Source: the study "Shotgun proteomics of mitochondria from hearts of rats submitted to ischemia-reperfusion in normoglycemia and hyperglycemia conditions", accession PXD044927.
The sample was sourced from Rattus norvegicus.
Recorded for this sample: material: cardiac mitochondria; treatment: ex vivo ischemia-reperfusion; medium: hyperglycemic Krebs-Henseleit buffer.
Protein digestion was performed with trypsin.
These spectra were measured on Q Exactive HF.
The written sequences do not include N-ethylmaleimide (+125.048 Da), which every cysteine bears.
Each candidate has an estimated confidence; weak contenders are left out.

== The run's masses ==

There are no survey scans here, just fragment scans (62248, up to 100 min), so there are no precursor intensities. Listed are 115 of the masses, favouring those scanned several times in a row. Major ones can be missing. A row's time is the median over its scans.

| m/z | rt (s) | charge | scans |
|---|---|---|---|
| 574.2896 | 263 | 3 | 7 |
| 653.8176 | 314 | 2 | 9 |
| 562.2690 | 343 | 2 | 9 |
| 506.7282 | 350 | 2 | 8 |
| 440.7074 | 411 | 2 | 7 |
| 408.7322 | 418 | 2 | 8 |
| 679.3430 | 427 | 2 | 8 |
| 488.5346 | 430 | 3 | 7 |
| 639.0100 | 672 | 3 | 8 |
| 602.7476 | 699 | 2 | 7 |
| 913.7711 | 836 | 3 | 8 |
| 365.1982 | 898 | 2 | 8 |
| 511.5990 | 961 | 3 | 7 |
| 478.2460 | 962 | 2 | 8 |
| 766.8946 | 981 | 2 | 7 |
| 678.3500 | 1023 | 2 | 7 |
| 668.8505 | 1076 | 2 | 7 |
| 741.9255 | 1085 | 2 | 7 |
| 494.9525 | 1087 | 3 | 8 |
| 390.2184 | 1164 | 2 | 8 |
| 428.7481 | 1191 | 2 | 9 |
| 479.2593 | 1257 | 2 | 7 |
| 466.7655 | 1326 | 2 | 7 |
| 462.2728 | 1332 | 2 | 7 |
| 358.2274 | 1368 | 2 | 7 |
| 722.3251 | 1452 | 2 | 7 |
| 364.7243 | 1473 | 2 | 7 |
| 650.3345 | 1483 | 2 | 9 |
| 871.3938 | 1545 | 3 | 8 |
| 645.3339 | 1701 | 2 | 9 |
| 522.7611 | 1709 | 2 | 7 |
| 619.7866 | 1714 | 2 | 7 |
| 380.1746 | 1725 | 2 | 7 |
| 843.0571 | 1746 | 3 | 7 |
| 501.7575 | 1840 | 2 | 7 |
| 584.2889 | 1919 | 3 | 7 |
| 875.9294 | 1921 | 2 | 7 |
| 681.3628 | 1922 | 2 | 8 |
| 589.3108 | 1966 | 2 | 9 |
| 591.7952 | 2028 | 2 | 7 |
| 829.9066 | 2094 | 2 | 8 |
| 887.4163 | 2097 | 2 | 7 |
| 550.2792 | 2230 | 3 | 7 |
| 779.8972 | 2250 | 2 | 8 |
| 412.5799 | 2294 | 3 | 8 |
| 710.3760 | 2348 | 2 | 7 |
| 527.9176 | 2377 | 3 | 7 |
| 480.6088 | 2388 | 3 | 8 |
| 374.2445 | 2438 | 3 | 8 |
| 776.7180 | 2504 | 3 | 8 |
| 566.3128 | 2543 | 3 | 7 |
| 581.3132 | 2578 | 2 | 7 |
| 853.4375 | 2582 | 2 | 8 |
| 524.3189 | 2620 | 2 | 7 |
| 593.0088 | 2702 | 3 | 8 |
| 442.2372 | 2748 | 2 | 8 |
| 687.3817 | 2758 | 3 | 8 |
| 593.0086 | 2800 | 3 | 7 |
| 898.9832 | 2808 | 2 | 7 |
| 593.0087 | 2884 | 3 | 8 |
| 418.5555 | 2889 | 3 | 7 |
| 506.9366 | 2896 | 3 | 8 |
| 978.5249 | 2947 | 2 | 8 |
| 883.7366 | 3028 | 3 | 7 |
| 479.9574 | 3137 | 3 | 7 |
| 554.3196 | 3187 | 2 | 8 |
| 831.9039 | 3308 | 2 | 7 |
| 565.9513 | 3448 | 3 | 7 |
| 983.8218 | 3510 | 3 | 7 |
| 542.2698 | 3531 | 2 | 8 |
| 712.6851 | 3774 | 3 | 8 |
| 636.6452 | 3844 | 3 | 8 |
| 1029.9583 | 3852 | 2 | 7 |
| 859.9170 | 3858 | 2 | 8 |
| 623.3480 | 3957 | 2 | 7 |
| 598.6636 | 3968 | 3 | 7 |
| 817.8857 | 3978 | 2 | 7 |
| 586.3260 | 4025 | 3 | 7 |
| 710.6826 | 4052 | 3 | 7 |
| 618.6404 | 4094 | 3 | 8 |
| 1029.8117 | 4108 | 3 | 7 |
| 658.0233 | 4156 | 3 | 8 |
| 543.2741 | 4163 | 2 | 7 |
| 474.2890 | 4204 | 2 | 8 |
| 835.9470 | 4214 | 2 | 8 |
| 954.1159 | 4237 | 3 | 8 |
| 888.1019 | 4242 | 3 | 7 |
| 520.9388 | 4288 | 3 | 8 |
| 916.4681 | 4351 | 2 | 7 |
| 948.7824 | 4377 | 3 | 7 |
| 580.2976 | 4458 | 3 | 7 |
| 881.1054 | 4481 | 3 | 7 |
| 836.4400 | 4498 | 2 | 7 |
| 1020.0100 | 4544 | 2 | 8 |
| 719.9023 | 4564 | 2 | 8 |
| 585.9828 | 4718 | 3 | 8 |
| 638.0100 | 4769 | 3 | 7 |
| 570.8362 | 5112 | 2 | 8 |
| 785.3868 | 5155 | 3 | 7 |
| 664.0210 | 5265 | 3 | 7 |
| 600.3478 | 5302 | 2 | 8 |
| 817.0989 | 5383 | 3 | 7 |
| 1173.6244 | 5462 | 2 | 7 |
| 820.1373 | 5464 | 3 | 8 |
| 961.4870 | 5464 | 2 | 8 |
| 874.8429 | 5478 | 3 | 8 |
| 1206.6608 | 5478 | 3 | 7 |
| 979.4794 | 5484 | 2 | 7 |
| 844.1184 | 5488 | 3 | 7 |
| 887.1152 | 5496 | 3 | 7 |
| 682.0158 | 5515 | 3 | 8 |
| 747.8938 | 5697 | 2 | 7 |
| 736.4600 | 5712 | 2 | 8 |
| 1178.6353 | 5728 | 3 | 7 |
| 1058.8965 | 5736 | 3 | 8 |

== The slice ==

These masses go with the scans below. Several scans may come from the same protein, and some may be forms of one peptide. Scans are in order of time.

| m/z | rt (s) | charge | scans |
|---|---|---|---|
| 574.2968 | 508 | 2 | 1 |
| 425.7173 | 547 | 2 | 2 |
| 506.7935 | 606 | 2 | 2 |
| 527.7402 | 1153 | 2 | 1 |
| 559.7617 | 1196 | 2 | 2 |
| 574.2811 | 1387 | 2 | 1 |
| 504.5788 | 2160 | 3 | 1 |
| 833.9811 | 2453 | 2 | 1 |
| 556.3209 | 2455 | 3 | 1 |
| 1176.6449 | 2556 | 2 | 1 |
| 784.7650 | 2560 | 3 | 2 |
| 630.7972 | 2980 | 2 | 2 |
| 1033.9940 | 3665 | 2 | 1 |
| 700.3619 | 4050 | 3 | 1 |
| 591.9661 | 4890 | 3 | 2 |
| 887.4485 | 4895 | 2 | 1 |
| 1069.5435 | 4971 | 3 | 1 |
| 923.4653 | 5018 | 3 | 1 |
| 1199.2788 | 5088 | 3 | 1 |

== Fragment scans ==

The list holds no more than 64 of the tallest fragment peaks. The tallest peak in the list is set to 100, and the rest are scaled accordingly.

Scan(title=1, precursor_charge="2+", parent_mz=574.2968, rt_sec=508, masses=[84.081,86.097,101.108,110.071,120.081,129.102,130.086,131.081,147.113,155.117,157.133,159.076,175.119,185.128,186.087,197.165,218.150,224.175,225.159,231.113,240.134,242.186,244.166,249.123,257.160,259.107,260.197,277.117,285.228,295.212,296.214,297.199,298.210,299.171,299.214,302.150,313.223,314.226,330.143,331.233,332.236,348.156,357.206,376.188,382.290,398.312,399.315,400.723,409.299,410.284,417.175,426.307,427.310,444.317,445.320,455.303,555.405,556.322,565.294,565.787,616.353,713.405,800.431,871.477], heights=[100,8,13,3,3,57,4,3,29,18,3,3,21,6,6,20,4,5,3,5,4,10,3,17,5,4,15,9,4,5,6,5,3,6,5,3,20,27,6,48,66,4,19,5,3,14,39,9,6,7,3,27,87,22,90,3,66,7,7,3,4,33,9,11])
Identified fragments: 175.119 [y1 +R] | 616.353 [y5] | 713.405 [y6 +P] | 357.206 [y6(2+)] | 800.431 [y7 +S] | 400.723 [y7(2+)] | 871.477 [y8 +A] | 277.117 [b2 +EF] | 348.156 [b3 +A] | 259.107 [b2-H2O] | 330.143 [b3-H2O] | 417.175 [b4-H2O] | 249.123 [a2] | 565.294 [prec-H2O(2+)] | 565.787 [prec-NH3(2+)] | 84.081 [immonium K-NH3] | 101.108 [immonium K] | 120.081 [immonium F]
Peptide: EFASPGQQKR
Match confidence: confident
Source protein: Voltage-gated monoatomic cation channel TMEM109 (Tmem109, Q6AYQ4)

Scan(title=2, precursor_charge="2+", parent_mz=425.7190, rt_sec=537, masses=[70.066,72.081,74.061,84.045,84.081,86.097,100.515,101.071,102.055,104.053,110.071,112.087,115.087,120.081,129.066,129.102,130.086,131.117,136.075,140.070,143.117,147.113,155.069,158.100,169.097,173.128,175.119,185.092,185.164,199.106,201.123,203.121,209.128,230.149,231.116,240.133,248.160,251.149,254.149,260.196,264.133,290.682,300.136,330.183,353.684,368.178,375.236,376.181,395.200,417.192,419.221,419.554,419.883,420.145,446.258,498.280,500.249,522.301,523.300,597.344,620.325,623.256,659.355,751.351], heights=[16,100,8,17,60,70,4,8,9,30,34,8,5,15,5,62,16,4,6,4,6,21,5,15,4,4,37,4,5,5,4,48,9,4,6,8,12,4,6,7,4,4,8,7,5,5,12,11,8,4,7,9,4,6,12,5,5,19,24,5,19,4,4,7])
Identified fragments: 147.113 [y1 +K] | 248.160 [y2 +T] | 446.258 [y4 +PT] | 620.325 [y6 +SS] | 231.116 [b2 +MV] | 129.102 [y1-H2O] | 130.086 [y1-NH3] | 230.149 [y2-H2O] | 300.136 [b3-H2O] | 203.121 [a2] | 70.066 [immonium P] | 72.081 [immonium V] | 74.061 [immonium T] | 84.081 [immonium K-NH3] | 104.053 [immonium M]
Peptide: MVSSPTTK
Match confidence: possible
Source protein: G-rich sequence factor 1 (Grsf1, A0A8I6G4I5), if the peptide is right

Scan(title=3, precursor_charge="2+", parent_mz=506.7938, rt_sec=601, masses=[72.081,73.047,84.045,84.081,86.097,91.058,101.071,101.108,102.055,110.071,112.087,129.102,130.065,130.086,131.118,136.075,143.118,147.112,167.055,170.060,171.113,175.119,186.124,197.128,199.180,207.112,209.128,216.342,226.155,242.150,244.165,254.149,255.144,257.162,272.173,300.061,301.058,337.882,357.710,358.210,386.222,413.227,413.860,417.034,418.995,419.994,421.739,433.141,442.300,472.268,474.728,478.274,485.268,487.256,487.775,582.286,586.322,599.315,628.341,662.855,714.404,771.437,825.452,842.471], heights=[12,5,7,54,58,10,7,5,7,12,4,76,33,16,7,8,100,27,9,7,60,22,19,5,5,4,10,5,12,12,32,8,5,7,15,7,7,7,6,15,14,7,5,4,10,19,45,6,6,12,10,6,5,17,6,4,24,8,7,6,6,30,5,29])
Identified fragments: 147.112 [y1 +K] | 244.165 [y2 +P] | 358.210 [y3 +N] | 487.256 [y4 +E] | 586.322 [y5 +V] | 357.710 [y6(2+) +K] | 771.437 [y7 +G] | 386.222 [y7(2+)] | 842.471 [y8 +A] | 421.739 [y8(2+)] | 171.113 [b2 +GL] | 242.150 [b3 +A] | 129.102 [y1-H2O] | 130.086 [y1-NH3] | 226.155 [y2-H2O] | 825.452 [y8-NH3] | 413.227 [y8-NH3(2+)] | 143.118 [a2] | 186.124 [int. GK] | 257.162 [int. AGK] | 72.081 [immonium V] | 84.045 [immonium E-H2O] | 84.081 [immonium K-NH3] | 86.097 [immonium L/I] | 101.108 [immonium K] | 102.055 [immonium E]
Peptide: GLAGKVENPK
Match confidence: confident
Source protein: ADP-ribose glycohydrolase MACROD1 (Macrod1, Q8K4G6)

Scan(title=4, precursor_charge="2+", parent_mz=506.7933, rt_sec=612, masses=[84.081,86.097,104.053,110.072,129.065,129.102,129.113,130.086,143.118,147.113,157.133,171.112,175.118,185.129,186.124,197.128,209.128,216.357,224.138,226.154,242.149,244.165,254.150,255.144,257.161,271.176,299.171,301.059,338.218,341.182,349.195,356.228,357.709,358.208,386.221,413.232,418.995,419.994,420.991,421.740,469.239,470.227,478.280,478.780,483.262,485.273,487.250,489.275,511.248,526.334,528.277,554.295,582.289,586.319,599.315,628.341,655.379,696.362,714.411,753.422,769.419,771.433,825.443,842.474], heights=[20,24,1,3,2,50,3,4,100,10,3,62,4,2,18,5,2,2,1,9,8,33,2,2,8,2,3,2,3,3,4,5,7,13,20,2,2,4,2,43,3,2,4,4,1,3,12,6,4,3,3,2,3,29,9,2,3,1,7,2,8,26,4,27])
The same precursor as scan 3 and at about the same time. The peaks in common include that scan's y3, y4, y5, y6(2+), y7, y7(2+), y8 and y8(2+).
Identified fragments: 147.113 [y1 +K] | 244.165 [y2 +P] | 358.208 [y3 +N] | 487.250 [y4 +E] | 586.319 [y5 +V] | 714.411 [y6 +K] | 357.709 [y6(2+)] | 771.433 [y7 +G] | 386.221 [y7(2+)] | 842.474 [y8 +A] | 421.740 [y8(2+)] | 478.280 [y9(2+) +L] | 171.112 [b2 +GL] | 242.149 [b3 +A] | 299.171 [b4 +G] | 526.334 [b6 +KV] | 655.379 [b7 +E] | 769.419 [b8 +N] | 129.102 [y1-H2O] | 130.086 [y1-NH3] | 226.154 [y2-H2O] | 341.182 [y3-NH3] | 469.239 [y4-H2O] | 470.227 [y4-NH3] | 349.195 [y6-NH3(2+)] | 753.422 [y7-H2O] | 825.443 [y8-NH3] | 224.138 [b3-H2O] | 143.118 [a2] | 271.176 [a4] | 129.065 [int. AG] | 157.133 [int. LA-CO] | 185.129 [int. LA] | 186.124 [int. GK] | 257.161 [int. AGK] | 356.228 [int. AGKV] | 84.081 [immonium K-NH3] | 86.097 [immonium L/I] | 478.780 [y9(2+) 13C]
Peptide: GLAGKVENPK
Match confidence: confident
Source protein: ADP-ribose glycohydrolase MACROD1 (Macrod1, Q8K4G6)

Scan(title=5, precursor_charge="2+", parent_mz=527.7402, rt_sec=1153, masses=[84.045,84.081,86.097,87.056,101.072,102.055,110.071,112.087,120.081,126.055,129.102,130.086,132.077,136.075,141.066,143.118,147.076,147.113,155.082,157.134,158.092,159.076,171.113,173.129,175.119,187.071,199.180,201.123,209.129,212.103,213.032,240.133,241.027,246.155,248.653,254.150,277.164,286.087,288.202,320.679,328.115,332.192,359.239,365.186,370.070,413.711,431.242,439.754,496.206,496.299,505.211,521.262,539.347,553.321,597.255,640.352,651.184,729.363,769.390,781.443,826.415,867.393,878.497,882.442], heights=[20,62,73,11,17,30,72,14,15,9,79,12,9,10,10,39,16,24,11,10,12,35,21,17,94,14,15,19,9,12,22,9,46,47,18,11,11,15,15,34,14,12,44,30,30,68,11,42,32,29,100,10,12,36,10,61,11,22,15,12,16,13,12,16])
Identified fragments: 175.119 [y1 +R] | 246.155 [y2 +A] | 359.239 [y3 +L] | 496.299 [y4 +H] | 248.653 [y4(2+)] | 553.321 [y5 +G] | 277.164 [y5(2+)] | 640.352 [y6 +S] | 320.679 [y6(2+)] | 769.390 [y7 +E] | 826.415 [y8 +G] | 413.711 [y8(2+)] | 286.087 [b2 +CG] | 158.092 [y1-NH3] | 84.045 [immonium E-H2O] | 86.097 [immonium L/I] | 102.055 [immonium E] | 110.071 [immonium H] | 112.087 [immonium R-NH3]
Peptide: CGESGHLAR
Match confidence: confident
Source protein: CCHC-type zinc finger nucleic acid binding protein (Cnbp, P62634)

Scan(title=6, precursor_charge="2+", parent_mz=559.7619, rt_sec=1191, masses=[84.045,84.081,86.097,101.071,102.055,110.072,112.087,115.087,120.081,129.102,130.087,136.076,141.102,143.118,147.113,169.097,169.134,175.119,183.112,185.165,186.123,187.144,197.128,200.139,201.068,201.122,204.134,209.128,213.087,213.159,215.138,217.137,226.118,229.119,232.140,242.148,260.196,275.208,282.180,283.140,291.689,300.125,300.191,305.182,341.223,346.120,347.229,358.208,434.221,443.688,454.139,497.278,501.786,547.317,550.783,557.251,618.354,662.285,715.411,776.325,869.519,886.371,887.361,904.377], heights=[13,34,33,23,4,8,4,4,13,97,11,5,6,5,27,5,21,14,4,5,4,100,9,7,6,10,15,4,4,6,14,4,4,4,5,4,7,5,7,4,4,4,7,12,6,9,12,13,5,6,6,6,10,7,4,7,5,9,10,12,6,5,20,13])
Identified fragments: 147.113 [y1 +K] | 204.134 [y2 +G] | 305.182 [y3 +T] | 434.221 [y4 +E] | 662.285 [y5 +C] | 776.325 [y6 +N] | 904.377 [y7 +Q] | 215.138 [b2 +TL] | 129.102 [y1-H2O] | 130.087 [y1-NH3] | 186.123 [y2-H2O] | 886.371 [y7-H2O] | 887.361 [y7-NH3] | 443.688 [y7-H2O(2+)] | 197.128 [b2-H2O] | 187.144 [a2] | 84.045 [immonium E-H2O] | 84.081 [immonium K-NH3] | 86.097 [immonium L/I] | 101.071 [immonium Q] | 102.055 [immonium E]
Peptide: TLQNCETGK
Match confidence: confident
Source protein: ADP-ribose glycohydrolase MACROD1 (Macrod1, Q8K4G6)

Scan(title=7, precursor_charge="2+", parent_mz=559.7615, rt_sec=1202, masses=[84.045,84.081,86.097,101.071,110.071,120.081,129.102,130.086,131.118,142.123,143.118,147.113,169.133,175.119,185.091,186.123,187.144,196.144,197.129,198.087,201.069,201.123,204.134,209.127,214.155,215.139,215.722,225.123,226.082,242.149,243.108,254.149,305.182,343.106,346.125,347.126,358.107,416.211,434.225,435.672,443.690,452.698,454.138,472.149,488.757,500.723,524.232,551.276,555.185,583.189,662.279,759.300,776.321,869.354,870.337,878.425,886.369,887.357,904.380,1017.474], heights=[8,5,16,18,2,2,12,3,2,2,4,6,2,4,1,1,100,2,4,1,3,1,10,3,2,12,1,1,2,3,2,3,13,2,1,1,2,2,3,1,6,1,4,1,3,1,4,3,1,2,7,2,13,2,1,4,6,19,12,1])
Same precursor as scan 6 and at about the same time. Shared peaks include scan 6's b2, y1, y2, y3, y4, y5, y6 and y7.
Identified fragments: 147.113 [y1 +K] | 204.134 [y2 +G] | 305.182 [y3 +T] | 434.225 [y4 +E] | 662.279 [y5 +C] | 776.321 [y6 +N] | 904.380 [y7 +Q] | 452.698 [y7(2+)] | 1017.474 [y8 +L] | 215.139 [b2 +TL] | 129.102 [y1-H2O] | 130.086 [y1-NH3] | 186.123 [y2-H2O] | 416.211 [y4-H2O] | 759.300 [y6-NH3] | 886.369 [y7-H2O] | 887.357 [y7-NH3] | 443.690 [y7-H2O(2+)] | 500.723 [y8-NH3(2+)] | 197.129 [b2-H2O] | 187.144 [a2] | 214.155 [int. LQ-CO] | 242.149 [int. LQ] | 243.108 [int. QN] | 343.106 [int. NC] | 358.107 [int. CE] | 454.138 [int. NCE-H2O] | 472.149 [int. NCE] | 84.045 [immonium E-H2O] | 84.081 [immonium K-NH3] | 86.097 [immonium L/I] | 101.071 [immonium Q]
Peptide: TLQNCETGK
Match confidence: confident
Source protein: ADP-ribose glycohydrolase MACROD1 (Macrod1, Q8K4G6)

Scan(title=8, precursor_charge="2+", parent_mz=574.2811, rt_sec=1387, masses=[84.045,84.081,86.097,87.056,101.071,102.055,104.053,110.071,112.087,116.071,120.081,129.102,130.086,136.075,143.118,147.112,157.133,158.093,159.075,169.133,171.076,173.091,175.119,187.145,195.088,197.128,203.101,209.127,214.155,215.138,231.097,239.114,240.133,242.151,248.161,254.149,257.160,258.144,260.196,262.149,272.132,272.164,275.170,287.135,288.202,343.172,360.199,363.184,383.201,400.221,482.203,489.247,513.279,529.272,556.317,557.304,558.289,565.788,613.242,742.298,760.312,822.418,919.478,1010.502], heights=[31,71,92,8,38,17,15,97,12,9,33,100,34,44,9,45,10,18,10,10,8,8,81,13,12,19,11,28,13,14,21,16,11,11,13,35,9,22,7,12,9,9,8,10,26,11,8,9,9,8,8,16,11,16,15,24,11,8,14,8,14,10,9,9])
Identified fragments: 147.112 [y1 +K] | 275.170 [y2 +Q] | 1010.502 [y8] | 239.114 [b2 +HT] | 482.203 [b4 +DQ] | 613.242 [b5 +M] | 760.312 [b6 +F] | 129.102 [y1-H2O] | 130.086 [y1-NH3] | 257.160 [y2-H2O] | 258.144 [y2-NH3] | 742.298 [b6-H2O] | 84.045 [immonium Q-NH3] | 84.081 [immonium K-NH3] | 86.097 [immonium L/I] | 101.071 [immonium Q] | 104.053 [immonium M] | 110.071 [immonium H] | 120.081 [immonium F]
Peptide: HTDQMFLQK
Match confidence: confident
Source protein: Protein phosphatase 1F (Ppm1f, Q9WVR7)

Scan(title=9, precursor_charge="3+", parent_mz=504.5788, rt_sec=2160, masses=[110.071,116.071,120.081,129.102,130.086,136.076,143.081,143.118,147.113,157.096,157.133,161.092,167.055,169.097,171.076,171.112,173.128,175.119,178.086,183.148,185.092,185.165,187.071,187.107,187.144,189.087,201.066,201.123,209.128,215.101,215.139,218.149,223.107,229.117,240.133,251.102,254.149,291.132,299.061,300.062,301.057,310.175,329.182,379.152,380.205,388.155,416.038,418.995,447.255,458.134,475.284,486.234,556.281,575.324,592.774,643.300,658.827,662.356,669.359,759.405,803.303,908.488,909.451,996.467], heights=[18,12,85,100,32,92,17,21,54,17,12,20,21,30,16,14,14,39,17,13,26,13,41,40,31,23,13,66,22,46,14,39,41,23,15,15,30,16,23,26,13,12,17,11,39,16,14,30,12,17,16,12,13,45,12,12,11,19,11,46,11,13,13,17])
Identified fragments: 147.113 [y1 +K] | 218.149 [y2 +A] | 475.284 [y4 +KE] | 996.467 [y8] | 592.774 [y10(2+) +ST] | 215.101 [b2 +VD] | 129.102 [y1-H2O] | 130.086 [y1-NH3] | 201.123 [y2-NH3] | 329.182 [y3-H2O] | 310.175 [b3-H2O] | 187.107 [a2]
Peptide: VDLSTSTDW[Dioxidation]KEAK
Match confidence: probable
Source protein: ADP-ribose glycohydrolase MACROD1 (Macrod1, Q8K4G6)

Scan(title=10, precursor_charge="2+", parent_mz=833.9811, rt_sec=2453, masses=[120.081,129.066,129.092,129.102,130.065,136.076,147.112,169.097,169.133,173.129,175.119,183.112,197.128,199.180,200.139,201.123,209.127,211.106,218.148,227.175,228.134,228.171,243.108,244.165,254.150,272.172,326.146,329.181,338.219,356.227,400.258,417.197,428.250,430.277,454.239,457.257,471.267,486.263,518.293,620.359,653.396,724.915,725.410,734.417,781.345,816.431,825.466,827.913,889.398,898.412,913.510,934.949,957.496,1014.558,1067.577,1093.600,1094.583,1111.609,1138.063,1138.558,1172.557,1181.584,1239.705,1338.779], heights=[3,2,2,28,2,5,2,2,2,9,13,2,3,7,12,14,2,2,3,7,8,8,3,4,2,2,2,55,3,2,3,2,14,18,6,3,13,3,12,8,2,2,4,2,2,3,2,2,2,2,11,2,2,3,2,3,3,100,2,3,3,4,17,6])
Identified fragments: 175.119 [y1 +R] | 430.277 [y4 +GVV] | 913.510 [y9] | 457.257 [y9(2+)] | 1014.558 [y10 +T] | 1111.609 [y11 +P] | 1239.705 [y12 +K] | 620.359 [y12(2+)] | 1338.779 [y13 +V] | 201.123 [b2 +SL] | 329.181 [b3 +Q] | 428.250 [b4 +V] | 653.396 [b6 +KP] | 356.227 [y3-NH3] | 1093.600 [y11-H2O] | 1094.583 [y11-NH3] | 724.915 [y14-H2O(2+)] | 725.410 [y14-NH3(2+)] | 183.112 [b2-H2O] | 173.129 [a2] | 400.258 [a4] | 825.466 [prec-NH3(2+)] | 169.097 [int. PA] | 200.139 [int. QV-CO] | 228.134 [int. QV] | 228.171 [int. VK]
Peptide: SLQVKPTPALSDGVVR
Match confidence: confident
Source protein: G-rich sequence factor 1 (Grsf1, A0A8I6G4I5)

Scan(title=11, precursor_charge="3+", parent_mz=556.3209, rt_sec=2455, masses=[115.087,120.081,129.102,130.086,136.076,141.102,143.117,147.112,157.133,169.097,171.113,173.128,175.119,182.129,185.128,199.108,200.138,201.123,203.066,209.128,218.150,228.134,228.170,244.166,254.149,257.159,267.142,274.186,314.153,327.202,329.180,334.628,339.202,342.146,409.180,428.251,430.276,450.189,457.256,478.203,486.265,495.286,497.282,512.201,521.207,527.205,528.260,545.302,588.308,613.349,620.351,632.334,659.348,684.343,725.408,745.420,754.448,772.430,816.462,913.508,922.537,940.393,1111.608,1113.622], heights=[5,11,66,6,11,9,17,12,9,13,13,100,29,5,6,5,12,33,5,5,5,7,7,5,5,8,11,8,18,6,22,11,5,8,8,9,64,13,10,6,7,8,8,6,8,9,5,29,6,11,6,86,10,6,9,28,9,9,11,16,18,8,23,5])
Same neutral mass as scan 10, in a different charge state and at about the same time. Shared peaks include scan 10's b3, b4, y1, y4, y9, y9(2+), y11 and y12(2+).
Identified fragments: 175.119 [y1 +R] | 274.186 [y2 +V] | 430.276 [y4 +GV] | 545.302 [y5 +D] | 632.334 [y6 +S] | 745.420 [y7 +L] | 816.462 [y8 +A] | 913.508 [y9 +P] | 457.256 [y9(2+)] | 1111.608 [y11 +PT] | 620.351 [y12(2+) +K] | 201.123 [b2 +SL] | 329.180 [b3 +Q] | 428.251 [b4 +V] | 327.202 [b6(2+) +KP] | 754.448 [b7 +T] | 922.537 [b9 +PA] | 257.159 [y2-NH3] | 725.408 [y14-NH3(2+)] | 173.128 [a2] | 141.102 [int. PA-CO] | 157.133 [int. AL-CO] | 169.097 [int. PA] | 171.113 [int. PT-CO] | 185.128 [int. AL] | 199.108 [int. PT] | 200.138 [int. QV-CO] | 203.066 [int. SD] | 228.134 [int. QV] | 228.170 [int. VK]
Peptide: SLQVKPTPALSDGVVR
Match confidence: confident
Source protein: G-rich sequence factor 1 (Grsf1, A0A8I6G4I5)

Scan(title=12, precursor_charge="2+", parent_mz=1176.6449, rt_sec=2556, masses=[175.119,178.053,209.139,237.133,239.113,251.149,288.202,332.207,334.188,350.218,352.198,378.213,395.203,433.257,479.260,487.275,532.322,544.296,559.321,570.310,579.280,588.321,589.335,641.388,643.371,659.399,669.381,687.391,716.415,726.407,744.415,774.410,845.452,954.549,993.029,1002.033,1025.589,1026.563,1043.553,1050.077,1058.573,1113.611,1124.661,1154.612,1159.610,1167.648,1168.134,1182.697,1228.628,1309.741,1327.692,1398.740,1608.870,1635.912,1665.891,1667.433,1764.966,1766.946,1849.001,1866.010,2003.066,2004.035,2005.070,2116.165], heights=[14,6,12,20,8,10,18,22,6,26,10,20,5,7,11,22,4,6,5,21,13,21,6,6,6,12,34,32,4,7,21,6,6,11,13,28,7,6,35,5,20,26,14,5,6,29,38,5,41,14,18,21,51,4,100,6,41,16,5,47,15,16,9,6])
Identified fragments: 175.119 [y1 +R] | 288.202 [y2 +L] | 559.321 [y5 +AAE] | 774.410 [y7 +SQ] | 845.452 [y8 +A] | 1043.553 [y10 +PT] | 1228.628 [y12 +GQ] | 1327.692 [y13 +V] | 1398.740 [y14 +A] | 1608.870 [y16 +PI] | 1764.966 [y18 +VG] | 1866.010 [y19 +T] | 2003.066 [y20 +H] | 1002.033 [y20(2+)] | 2116.165 [y21 +I] | 1058.573 [y21(2+)] | 237.133 [b2 +HV] | 350.218 [b3 +I] | 487.275 [b4 +H] | 588.321 [b5 +T] | 687.391 [b6 +V] | 744.415 [b7 +G] | 954.549 [b9 +PI] | 1025.589 [b10 +A] | 1124.661 [b11 +V] | 1309.741 [b13 +GQ] | 1665.891 [b17] | 1849.001 [y19-NH3] | 993.029 [y20-H2O(2+)] | 1050.077 [y21-NH3(2+)] | 332.207 [b3-H2O] | 570.310 [b5-H2O] | 669.381 [b6-H2O] | 726.407 [b7-H2O] | 209.139 [a2] | 659.399 [a6] | 716.415 [a7] | 1167.648 [prec-H2O(2+)] | 1168.134 [prec-NH3(2+)] | 239.113 [int. HT] | 251.149 [int. IH] | 334.188 [int. IHT-H2O] | 352.198 [int. IHT] | 395.203 [int. HTVG]
Peptide: HVIHTVGPIAVGQPTASQAAELR
Match confidence: confident
Source protein: ADP-ribose glycohydrolase MACROD1 (Macrod1, Q8K4G6)

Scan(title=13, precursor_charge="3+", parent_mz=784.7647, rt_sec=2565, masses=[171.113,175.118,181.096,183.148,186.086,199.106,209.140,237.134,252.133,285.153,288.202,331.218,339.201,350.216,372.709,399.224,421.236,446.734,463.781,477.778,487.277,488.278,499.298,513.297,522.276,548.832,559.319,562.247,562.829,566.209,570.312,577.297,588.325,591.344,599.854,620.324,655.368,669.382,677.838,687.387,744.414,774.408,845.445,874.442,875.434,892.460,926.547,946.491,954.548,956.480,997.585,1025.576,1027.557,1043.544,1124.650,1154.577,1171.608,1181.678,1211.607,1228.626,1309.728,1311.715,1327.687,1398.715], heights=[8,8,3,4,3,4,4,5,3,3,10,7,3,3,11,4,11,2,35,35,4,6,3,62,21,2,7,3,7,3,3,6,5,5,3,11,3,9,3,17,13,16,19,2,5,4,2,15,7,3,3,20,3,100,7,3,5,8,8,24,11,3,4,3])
Same neutral mass as scan 12, at another charge and at about the same time. Recurring here: that scan's y2, y5, y7, y8, y10, y12, y13 and y14.
Identified fragments: 175.118 [y1 +R] | 288.202 [y2 +L] | 488.278 [y4 +AE] | 559.319 [y5 +A] | 774.408 [y7 +SQ] | 845.445 [y8 +A] | 946.491 [y9 +T] | 1043.544 [y10 +P] | 522.276 [y10(2+)] | 1171.608 [y11 +Q] | 1228.626 [y12 +G] | 1327.687 [y13 +V] | 1398.715 [y14 +A] | 237.134 [b2 +HV] | 350.216 [b3 +I] | 487.277 [b4 +H] | 588.325 [b5 +T] | 687.387 [b6 +V] | 744.414 [b7 +G] | 372.709 [b7(2+)] | 421.236 [b8(2+) +P] | 954.548 [b9 +I] | 477.778 [b9(2+)] | 1025.576 [b10 +A] | 513.297 [b10(2+)] | 1124.650 [b11 +V] | 562.829 [b11(2+)] | 1181.678 [b12 +G] | 591.344 [b12(2+)] | 1309.728 [b13 +Q] | 655.368 [b13(2+)] | 1154.577 [y11-NH3] | 577.297 [y11-H2O(2+)] | 1211.607 [y12-NH3] | 570.312 [b5-H2O] | 669.382 [b6-H2O] | 209.140 [a2] | 997.585 [a10] | 171.113 [int. AV] | 181.096 [int. PT-H2O] | 186.086 [int. GQ] | 199.106 [int. PT] | 285.153 [int. VGQ] | 339.201 [int. GPIA]
Peptide: HVIHTVGPIAVGQPTASQAAELR
Match confidence: confident
Source protein: ADP-ribose glycohydrolase MACROD1 (Macrod1, Q8K4G6)

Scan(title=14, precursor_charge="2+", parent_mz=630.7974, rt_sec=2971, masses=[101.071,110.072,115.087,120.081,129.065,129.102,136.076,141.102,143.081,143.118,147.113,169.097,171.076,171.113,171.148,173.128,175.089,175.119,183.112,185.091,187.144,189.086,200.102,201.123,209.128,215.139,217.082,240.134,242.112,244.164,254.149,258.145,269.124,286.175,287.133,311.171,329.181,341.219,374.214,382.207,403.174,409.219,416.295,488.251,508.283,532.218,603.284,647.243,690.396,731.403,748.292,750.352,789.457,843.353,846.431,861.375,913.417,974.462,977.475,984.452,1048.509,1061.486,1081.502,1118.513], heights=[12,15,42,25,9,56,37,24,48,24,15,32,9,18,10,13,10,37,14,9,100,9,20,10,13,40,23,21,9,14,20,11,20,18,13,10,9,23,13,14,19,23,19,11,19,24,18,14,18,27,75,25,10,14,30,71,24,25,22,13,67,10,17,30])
Identified fragments: 175.119 [y1 +R] | 403.174 [y2 +C] | 532.218 [y3 +E] | 647.243 [y4 +D] | 748.292 [y5 +T] | 861.375 [y6 +L] | 974.462 [y7 +L] | 1061.486 [y8 +S] | 1118.513 [y9 +G] | 143.081 [b2 +AA] | 200.102 [b3 +G] | 287.133 [b4 +S] | 269.124 [b4-H2O] | 382.207 [b5-H2O] | 115.087 [a2] | 240.134 [int. GSL-H2O] | 258.145 [int. GSL] | 329.181 [int. AGSL]
Peptide: AAGSLLTDECR
Match confidence: confident
Source protein: ADP-ribose glycohydrolase MACROD1 (Macrod1, Q8K4G6)

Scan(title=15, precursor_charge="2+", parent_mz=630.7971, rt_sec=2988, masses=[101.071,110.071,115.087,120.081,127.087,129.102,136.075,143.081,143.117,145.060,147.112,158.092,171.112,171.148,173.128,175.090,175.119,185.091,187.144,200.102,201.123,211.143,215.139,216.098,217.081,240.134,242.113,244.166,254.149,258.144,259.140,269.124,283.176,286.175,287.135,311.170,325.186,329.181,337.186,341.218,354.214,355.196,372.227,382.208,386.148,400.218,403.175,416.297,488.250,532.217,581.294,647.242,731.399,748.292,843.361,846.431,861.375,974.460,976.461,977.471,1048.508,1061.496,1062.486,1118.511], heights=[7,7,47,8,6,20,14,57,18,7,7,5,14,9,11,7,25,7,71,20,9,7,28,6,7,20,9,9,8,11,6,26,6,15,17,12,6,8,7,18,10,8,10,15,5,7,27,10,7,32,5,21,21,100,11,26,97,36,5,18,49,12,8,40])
Same precursor as scan 14 and at about the same time. Shared peaks include that scan's y2, y3, y4, y5, y6, y7, y8 and y9.
Identified fragments: 175.119 [y1 +R] | 403.175 [y2 +C] | 532.217 [y3 +E] | 647.242 [y4 +D] | 748.292 [y5 +T] | 861.375 [y6 +L] | 974.460 [y7 +L] | 1061.496 [y8 +S] | 1118.511 [y9 +G] | 143.081 [b2 +AA] | 200.102 [b3 +G] | 287.135 [b4 +S] | 400.218 [b5 +L] | 158.092 [y1-NH3] | 386.148 [y2-NH3] | 843.361 [y6-H2O] | 269.124 [b4-H2O] | 382.208 [b5-H2O] | 115.087 [a2] | 259.140 [a4] | 145.060 [int. GS] | 173.128 [int. SL-CO] | 187.144 [int. LT-CO] | 201.123 [int. SL] | 215.139 [int. LT] | 216.098 [int. AGS] | 217.081 [int. TD] | 240.134 [int. GSL-H2O] | 258.144 [int. GSL] | 329.181 [int. AGSL]
Peptide: AAGSLLTDECR
Match confidence: confident
Source protein: ADP-ribose glycohydrolase MACROD1 (Macrod1, Q8K4G6)

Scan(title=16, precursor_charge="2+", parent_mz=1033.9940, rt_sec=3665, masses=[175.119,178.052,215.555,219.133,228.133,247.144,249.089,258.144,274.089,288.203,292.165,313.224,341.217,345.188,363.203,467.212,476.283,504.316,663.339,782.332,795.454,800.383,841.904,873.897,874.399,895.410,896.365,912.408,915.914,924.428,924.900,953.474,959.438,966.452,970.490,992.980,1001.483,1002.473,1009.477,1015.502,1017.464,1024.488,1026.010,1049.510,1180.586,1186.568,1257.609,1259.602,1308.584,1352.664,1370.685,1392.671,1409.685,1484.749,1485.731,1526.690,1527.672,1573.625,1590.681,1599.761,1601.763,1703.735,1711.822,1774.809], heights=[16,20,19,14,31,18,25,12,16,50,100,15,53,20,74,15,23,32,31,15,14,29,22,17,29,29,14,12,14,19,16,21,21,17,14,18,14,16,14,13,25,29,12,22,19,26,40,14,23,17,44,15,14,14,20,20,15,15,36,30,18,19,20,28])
Identified fragments: -
Peptide: not identified

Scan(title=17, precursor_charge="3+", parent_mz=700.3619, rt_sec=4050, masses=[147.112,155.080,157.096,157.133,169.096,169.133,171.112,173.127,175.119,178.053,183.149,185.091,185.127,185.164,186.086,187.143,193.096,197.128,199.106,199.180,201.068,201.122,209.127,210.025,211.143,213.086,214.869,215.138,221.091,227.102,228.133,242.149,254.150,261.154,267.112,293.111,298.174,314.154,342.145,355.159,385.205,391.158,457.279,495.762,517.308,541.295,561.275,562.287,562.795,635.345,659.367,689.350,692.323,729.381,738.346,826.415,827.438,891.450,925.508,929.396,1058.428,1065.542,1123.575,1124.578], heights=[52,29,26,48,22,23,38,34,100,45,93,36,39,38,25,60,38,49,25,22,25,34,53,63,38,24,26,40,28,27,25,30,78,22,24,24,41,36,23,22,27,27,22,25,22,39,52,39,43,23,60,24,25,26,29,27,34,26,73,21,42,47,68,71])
Identified fragments: 175.119 [y1 +R] | 689.350 [y5] | 826.415 [y6 +H] | 1123.575 [y9 +PSL] | 562.287 [y9(2+)] | 185.127 [b2 +LA] | 385.205 [b4 +EA] | 827.438 [b16(2+)] | 157.133 [a2] | 1124.578 [y9 13C]
Peptide: LAEAVDFGAVPSLHFVHMR picked at isotope +3
Match confidence: likely
Source protein: G-rich sequence factor 1 (Grsf1, A0A8I6G4I5), if the peptide is right

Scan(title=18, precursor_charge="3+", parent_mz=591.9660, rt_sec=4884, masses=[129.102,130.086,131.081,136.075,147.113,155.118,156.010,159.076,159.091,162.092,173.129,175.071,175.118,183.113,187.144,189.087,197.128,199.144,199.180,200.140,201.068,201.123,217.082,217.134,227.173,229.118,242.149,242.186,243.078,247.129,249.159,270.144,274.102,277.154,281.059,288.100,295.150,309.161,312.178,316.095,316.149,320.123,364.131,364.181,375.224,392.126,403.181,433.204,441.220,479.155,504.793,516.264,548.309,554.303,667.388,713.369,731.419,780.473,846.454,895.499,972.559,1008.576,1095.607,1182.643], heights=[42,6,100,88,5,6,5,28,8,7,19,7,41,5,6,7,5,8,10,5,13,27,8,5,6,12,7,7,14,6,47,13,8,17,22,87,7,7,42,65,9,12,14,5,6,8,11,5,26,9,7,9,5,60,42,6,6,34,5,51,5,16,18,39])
Identified fragments: 175.118 [y1 +R] | 312.178 [y2 +H] | 441.220 [y3 +E] | 554.303 [y4 +L] | 667.388 [y5 +L] | 780.473 [y6 +L] | 895.499 [y7 +D] | 1008.576 [y8 +L] | 504.793 [y8(2+)] | 1095.607 [y9 +S] | 548.309 [y9(2+)] | 1182.643 [y10 +S] | 316.095 [b2 +SC] | 479.155 [b3 +Y] | 295.150 [y2-NH3] | 288.100 [a2] | 173.129 [int. LS-CO] | 175.071 [int. SS] | 183.113 [int. LS-H2O] | 199.180 [int. LL-CO] | 201.123 [int. LS] | 227.173 [int. LL] | 229.118 [int. LD] | 249.159 [int. YL-CO] | 277.154 [int. YL] | 316.149 [int. SLD] | 364.131 [int. CY-CO] | 392.126 [int. CY] | 403.181 [int. SSLD] | 136.075 [immonium Y]
Peptide: SCYLSSLDLLLEHR
Match confidence: confident
Source protein: ADP-ribose glycohydrolase MACROD1 (Macrod1, Q8K4G6)

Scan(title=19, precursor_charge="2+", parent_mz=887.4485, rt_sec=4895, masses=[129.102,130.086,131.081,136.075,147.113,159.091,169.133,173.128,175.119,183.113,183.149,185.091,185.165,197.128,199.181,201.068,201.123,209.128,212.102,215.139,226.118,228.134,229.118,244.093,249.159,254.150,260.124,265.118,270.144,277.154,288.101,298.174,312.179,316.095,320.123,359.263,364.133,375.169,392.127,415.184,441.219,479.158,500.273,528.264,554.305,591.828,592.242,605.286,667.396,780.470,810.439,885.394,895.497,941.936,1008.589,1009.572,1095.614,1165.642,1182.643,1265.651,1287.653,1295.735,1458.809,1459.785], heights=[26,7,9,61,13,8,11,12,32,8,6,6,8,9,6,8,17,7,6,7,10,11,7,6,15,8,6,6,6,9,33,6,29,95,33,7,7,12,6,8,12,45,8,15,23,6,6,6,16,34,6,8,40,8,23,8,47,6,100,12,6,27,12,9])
The same neutral mass as scan 18, at another charge and at about the same time. Recurring here: scan 18's y3, y4, y5, y6, y7, y8, y9 and y10.
Identified fragments: 175.119 [y1 +R] | 312.179 [y2 +H] | 441.219 [y3 +E] | 554.305 [y4 +L] | 667.396 [y5 +L] | 780.470 [y6 +L] | 895.497 [y7 +D] | 1008.589 [y8 +L] | 1095.614 [y9 +S] | 1182.643 [y10 +S] | 591.828 [y10(2+)] | 1295.735 [y11 +L] | 1458.809 [y12 +Y] | 316.095 [b2 +SC] | 479.158 [b3 +Y] | 592.242 [b4 +L] | 288.101 [a2] | 173.128 [int. LS-CO] | 183.113 [int. LS-H2O] | 201.123 [int. LS] | 229.118 [int. LD] | 249.159 [int. YL-CO] | 277.154 [int. YL] | 364.133 [int. CY-CO] | 392.127 [int. CY] | 136.075 [immonium Y]
Peptide: SCYLSSLDLLLEHR
Match confidence: confident
Source protein: ADP-ribose glycohydrolase MACROD1 (Macrod1, Q8K4G6)

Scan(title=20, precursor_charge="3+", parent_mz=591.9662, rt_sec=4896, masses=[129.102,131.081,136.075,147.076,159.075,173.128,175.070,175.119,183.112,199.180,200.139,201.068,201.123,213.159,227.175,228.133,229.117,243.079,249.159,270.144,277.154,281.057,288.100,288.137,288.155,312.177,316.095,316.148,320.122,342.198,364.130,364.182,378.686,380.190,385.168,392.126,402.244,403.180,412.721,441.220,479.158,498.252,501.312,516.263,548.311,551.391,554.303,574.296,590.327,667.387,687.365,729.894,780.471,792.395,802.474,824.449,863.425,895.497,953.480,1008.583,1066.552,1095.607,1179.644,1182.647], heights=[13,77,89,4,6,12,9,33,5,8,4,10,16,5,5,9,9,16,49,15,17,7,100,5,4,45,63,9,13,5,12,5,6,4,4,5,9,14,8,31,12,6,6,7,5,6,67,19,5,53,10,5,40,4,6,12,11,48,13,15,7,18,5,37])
The same precursor as scan 18 and at about the same time. The peaks in common include that scan's y4, y5, y6, y7, y8, y9, y9(2+) and y10.
Identified fragments: 175.119 [y1 +R] | 312.177 [y2 +H] | 441.220 [y3 +E] | 554.303 [y4 +L] | 667.387 [y5 +L] | 780.471 [y6 +L] | 895.497 [y7 +D] | 1008.583 [y8 +L] | 1095.607 [y9 +S] | 548.311 [y9(2+)] | 1182.647 [y10 +S] | 729.894 [y12(2+) +YL] | 316.095 [b2 +SC] | 479.158 [b3 +Y] | 288.100 [a2] | 147.076 [int. SS-CO] | 173.128 [int. LS-CO] | 175.070 [int. SS] | 183.112 [int. LS-H2O] | 199.180 [int. LL-CO] | 201.123 [int. LS] | 227.175 [int. LL] | 229.117 [int. LD] | 249.159 [int. YL-CO] | 270.144 [int. LSS-H2O] | 277.154 [int. YL] | 288.155 [int. LSS] | 316.148 [int. SLD] | 364.130 [int. CY-CO] | 380.190 [int. LEH] | 392.126 [int. CY] | 403.180 [int. SSLD] | 136.075 [immonium Y]
Peptide: SCYLSSLDLLLEHR
Match confidence: confident
Source protein: ADP-ribose glycohydrolase MACROD1 (Macrod1, Q8K4G6)

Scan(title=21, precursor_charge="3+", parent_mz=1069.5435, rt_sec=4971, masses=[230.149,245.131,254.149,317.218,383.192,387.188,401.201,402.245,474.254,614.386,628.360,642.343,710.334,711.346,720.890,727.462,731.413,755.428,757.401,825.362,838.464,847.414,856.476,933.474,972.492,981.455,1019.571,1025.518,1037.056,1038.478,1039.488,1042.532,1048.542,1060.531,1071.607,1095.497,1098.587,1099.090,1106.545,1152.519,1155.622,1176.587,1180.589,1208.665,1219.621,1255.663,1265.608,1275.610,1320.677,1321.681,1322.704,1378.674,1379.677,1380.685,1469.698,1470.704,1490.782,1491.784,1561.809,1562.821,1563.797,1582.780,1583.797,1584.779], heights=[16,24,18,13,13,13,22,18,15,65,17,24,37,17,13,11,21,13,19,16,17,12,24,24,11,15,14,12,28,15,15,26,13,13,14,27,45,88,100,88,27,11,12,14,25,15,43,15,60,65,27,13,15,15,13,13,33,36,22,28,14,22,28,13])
Identified fragments: 710.334 [y5] | 825.362 [y6 +D] | 981.455 [y8 +GV] | 1038.478 [y9 +G] | 1095.497 [y10 +G] | 1152.519 [y11 +G] | 1265.608 [y12 +L] | 1378.674 [y13 +L] | 847.414 [y16(2+) +NNS] | 387.188 [b4] | 628.360 [b6 +KL] | 757.401 [b7 +E] | 856.476 [b8 +V] | 1042.532 [b10 +DA] | 1155.622 [b11 +I] | 838.464 [b8-H2O] | 1025.518 [b10-NH3] | 1039.488 [y9 13C] | 1379.677 [y13 13C] | 1380.685 [y13 13C2]
Peptide: GDITKLEVDAIVNAANNSLLGGGGVDGCIHR picked at isotope +3
Match confidence: likely
Runners-up: GDITKLEVDAIVN[Deamidated]AANNSLLGGGGVDGCIHR picked at isotope +2 [unlikely]
The 1 Da shift has two readings: isotope or deamidation.
Source protein: ADP-ribose glycohydrolase MACROD1 (Macrod1, Q8K4G6)

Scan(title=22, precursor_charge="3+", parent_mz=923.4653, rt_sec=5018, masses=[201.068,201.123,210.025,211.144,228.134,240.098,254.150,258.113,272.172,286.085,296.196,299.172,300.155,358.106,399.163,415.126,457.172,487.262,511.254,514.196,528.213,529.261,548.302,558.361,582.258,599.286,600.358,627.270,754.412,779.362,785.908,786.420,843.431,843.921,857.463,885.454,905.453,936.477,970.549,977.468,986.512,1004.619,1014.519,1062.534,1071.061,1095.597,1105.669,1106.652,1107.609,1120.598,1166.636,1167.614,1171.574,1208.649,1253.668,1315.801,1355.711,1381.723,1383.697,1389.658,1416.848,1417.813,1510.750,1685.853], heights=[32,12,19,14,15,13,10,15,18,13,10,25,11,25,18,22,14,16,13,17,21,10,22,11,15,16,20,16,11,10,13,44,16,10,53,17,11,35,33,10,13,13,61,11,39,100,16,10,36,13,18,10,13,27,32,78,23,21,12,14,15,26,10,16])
Identified fragments: 272.172 [y2 +PR] | 487.262 [y4 +NT] | 600.358 [y5 +I] | 786.420 [y6 +W] | 857.463 [y7 +A] | 970.549 [y8 +L] | 1107.609 [y9 +H] | 1208.649 [y10 +T] | 1355.711 [y11 +F] | 785.908 [y13(2+) +SQ] | 1685.853 [y14 +D] | 843.431 [y14(2+)] | 936.477 [y16(2+) +SV] | 1014.519 [y18(2+) +GV] | 1071.061 [y19(2+) +L] | 1120.598 [y20(2+) +V] | 399.163 [b3 +LGC] | 528.213 [b4 +E] | 627.270 [b5 +V] | 1062.534 [y19-NH3(2+)] | 779.362 [b7-H2O] | 599.286 [a5] | 415.126 [int. GCE] | 457.172 [int. CEV] | 514.196 [int. GCEV]
Peptide: LGCEVLGVSVDSQFTHLAWINTPR picked at isotope +1
Match confidence: confident
Source protein: Peroxiredoxin-2 (Prdx2, P35704)

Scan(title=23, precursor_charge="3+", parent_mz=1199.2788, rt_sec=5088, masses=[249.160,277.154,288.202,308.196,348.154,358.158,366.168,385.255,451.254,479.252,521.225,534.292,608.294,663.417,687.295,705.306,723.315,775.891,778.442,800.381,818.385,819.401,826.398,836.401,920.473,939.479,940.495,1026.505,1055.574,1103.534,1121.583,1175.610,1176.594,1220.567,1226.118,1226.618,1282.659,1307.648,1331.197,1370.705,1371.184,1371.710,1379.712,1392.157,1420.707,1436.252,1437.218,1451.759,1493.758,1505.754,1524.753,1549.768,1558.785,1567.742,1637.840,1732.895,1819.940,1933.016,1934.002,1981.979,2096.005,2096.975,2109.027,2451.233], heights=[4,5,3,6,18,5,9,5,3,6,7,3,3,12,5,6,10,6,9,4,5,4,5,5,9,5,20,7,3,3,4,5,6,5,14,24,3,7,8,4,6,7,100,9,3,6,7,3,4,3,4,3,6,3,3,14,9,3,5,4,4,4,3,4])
Identified fragments: 288.202 [y2 +IR] | 663.417 [y5 +VYL] | 778.442 [y6 +D] | 1121.583 [y9 +EVD] | 1307.648 [y11 +GE] | 1420.707 [y12 +L] | 1732.895 [y15 +PSK] | 1819.940 [y16 +S] | 1933.016 [y17 +L] | 2451.233 [y21] | 1226.118 [y21(2+)] | 1282.659 [y22(2+) +L] | 1331.197 [y23(2+) +P] | 1379.712 [y24(2+) +P] | 1436.252 [y25(2+) +L] | 1493.758 [y26(2+) +D] | 366.168 [b3 +TTY] | 479.252 [b4 +L] | 608.294 [b5 +E] | 723.315 [b6 +D] | 836.401 [b7 +L] | 1370.705 [y24-H2O(2+)] | 1371.184 [y24-NH3(2+)] | 1549.768 [y27-NH3(2+)] | 348.154 [b3-H2O] | 705.306 [b6-H2O] | 818.385 [b7-H2O] | 451.254 [a4] | 249.160 [int. YL-CO] | 277.154 [int. YL] | 308.196 [int. LPP] | 358.158 [int. LED] | 521.225 [int. YLED] | 534.292 [int. PPLPE] | 1226.618 [y21(2+) 13C]
Peptide: TTYLEDLPPLPEYELSPSKLGEEVDDVYLIR picked at isotope +2
Match confidence: confident
Source protein: G-rich sequence factor 1 (Grsf1, A0A8I6G4I5)

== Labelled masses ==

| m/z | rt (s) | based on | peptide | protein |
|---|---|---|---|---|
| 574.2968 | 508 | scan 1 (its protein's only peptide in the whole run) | EFASPGQQKR | Tmem109 (rests on one peptide) |
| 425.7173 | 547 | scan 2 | MVSSPTTK (uncertain) | Grsf1, if the peptide is right |
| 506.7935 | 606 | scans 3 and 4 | GLAGKVENPK | Macrod1 |
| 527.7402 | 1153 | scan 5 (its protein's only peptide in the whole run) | CGESGHLAR | Cnbp (rests on one peptide) |
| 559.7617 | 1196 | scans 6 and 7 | TLQNCETGK | Macrod1 |
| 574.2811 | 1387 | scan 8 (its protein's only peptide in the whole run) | HTDQMFLQK | Ppm1f (rests on one peptide) |
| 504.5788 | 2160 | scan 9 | VDLSTSTDW[Dioxidation]KEAK | Macrod1 |
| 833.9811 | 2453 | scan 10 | SLQVKPTPALSDGVVR | Grsf1 |
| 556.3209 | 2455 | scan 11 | SLQVKPTPALSDGVVR | Grsf1 |
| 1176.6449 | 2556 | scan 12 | HVIHTVGPIAVGQPTASQAAELR | Macrod1 |
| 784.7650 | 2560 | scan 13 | HVIHTVGPIAVGQPTASQAAELR | Macrod1 |
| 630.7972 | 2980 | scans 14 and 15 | AAGSLLTDECR | Macrod1 |
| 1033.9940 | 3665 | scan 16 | unlabelled | - |
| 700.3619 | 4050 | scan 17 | LAEAVDFGAVPSLHFVHMR picked at isotope +3 (uncertain) | Grsf1, if the peptide is right |
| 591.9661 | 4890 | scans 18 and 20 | SCYLSSLDLLLEHR | Macrod1 |
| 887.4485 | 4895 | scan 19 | SCYLSSLDLLLEHR | Macrod1 |
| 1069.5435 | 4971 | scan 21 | GDITKLEVDAIVNAANNSLLGGGGVDGCIHR picked at isotope +3 (uncertain) | Macrod1 |
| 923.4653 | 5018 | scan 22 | LGCEVLGVSVDSQFTHLAWINTPR picked at isotope +1 | Prdx2 |
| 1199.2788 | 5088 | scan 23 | TTYLEDLPPLPEYELSPSKLGEEVDDVYLIR picked at isotope +2 | Grsf1 |

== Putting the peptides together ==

- Scans 3, 4, 6, 7, 9, 12, 13, 14, 15, 18, 19, 20 and 21: 7 peptides of ADP-ribose glycohydrolase MACROD1 (Macrod1, Q8K4G6). These scans cover residues 20-32, 67-76, 92-142 and 155-191 of its 258 residues.
- Scans 10, 11 and 23: 2 peptides of G-rich sequence factor 1 (Grsf1, A0A8I6G4I5). These scans cover residues 268-298 and 383-398 of its 625 residues. Scans 2 and 17 may belong here too.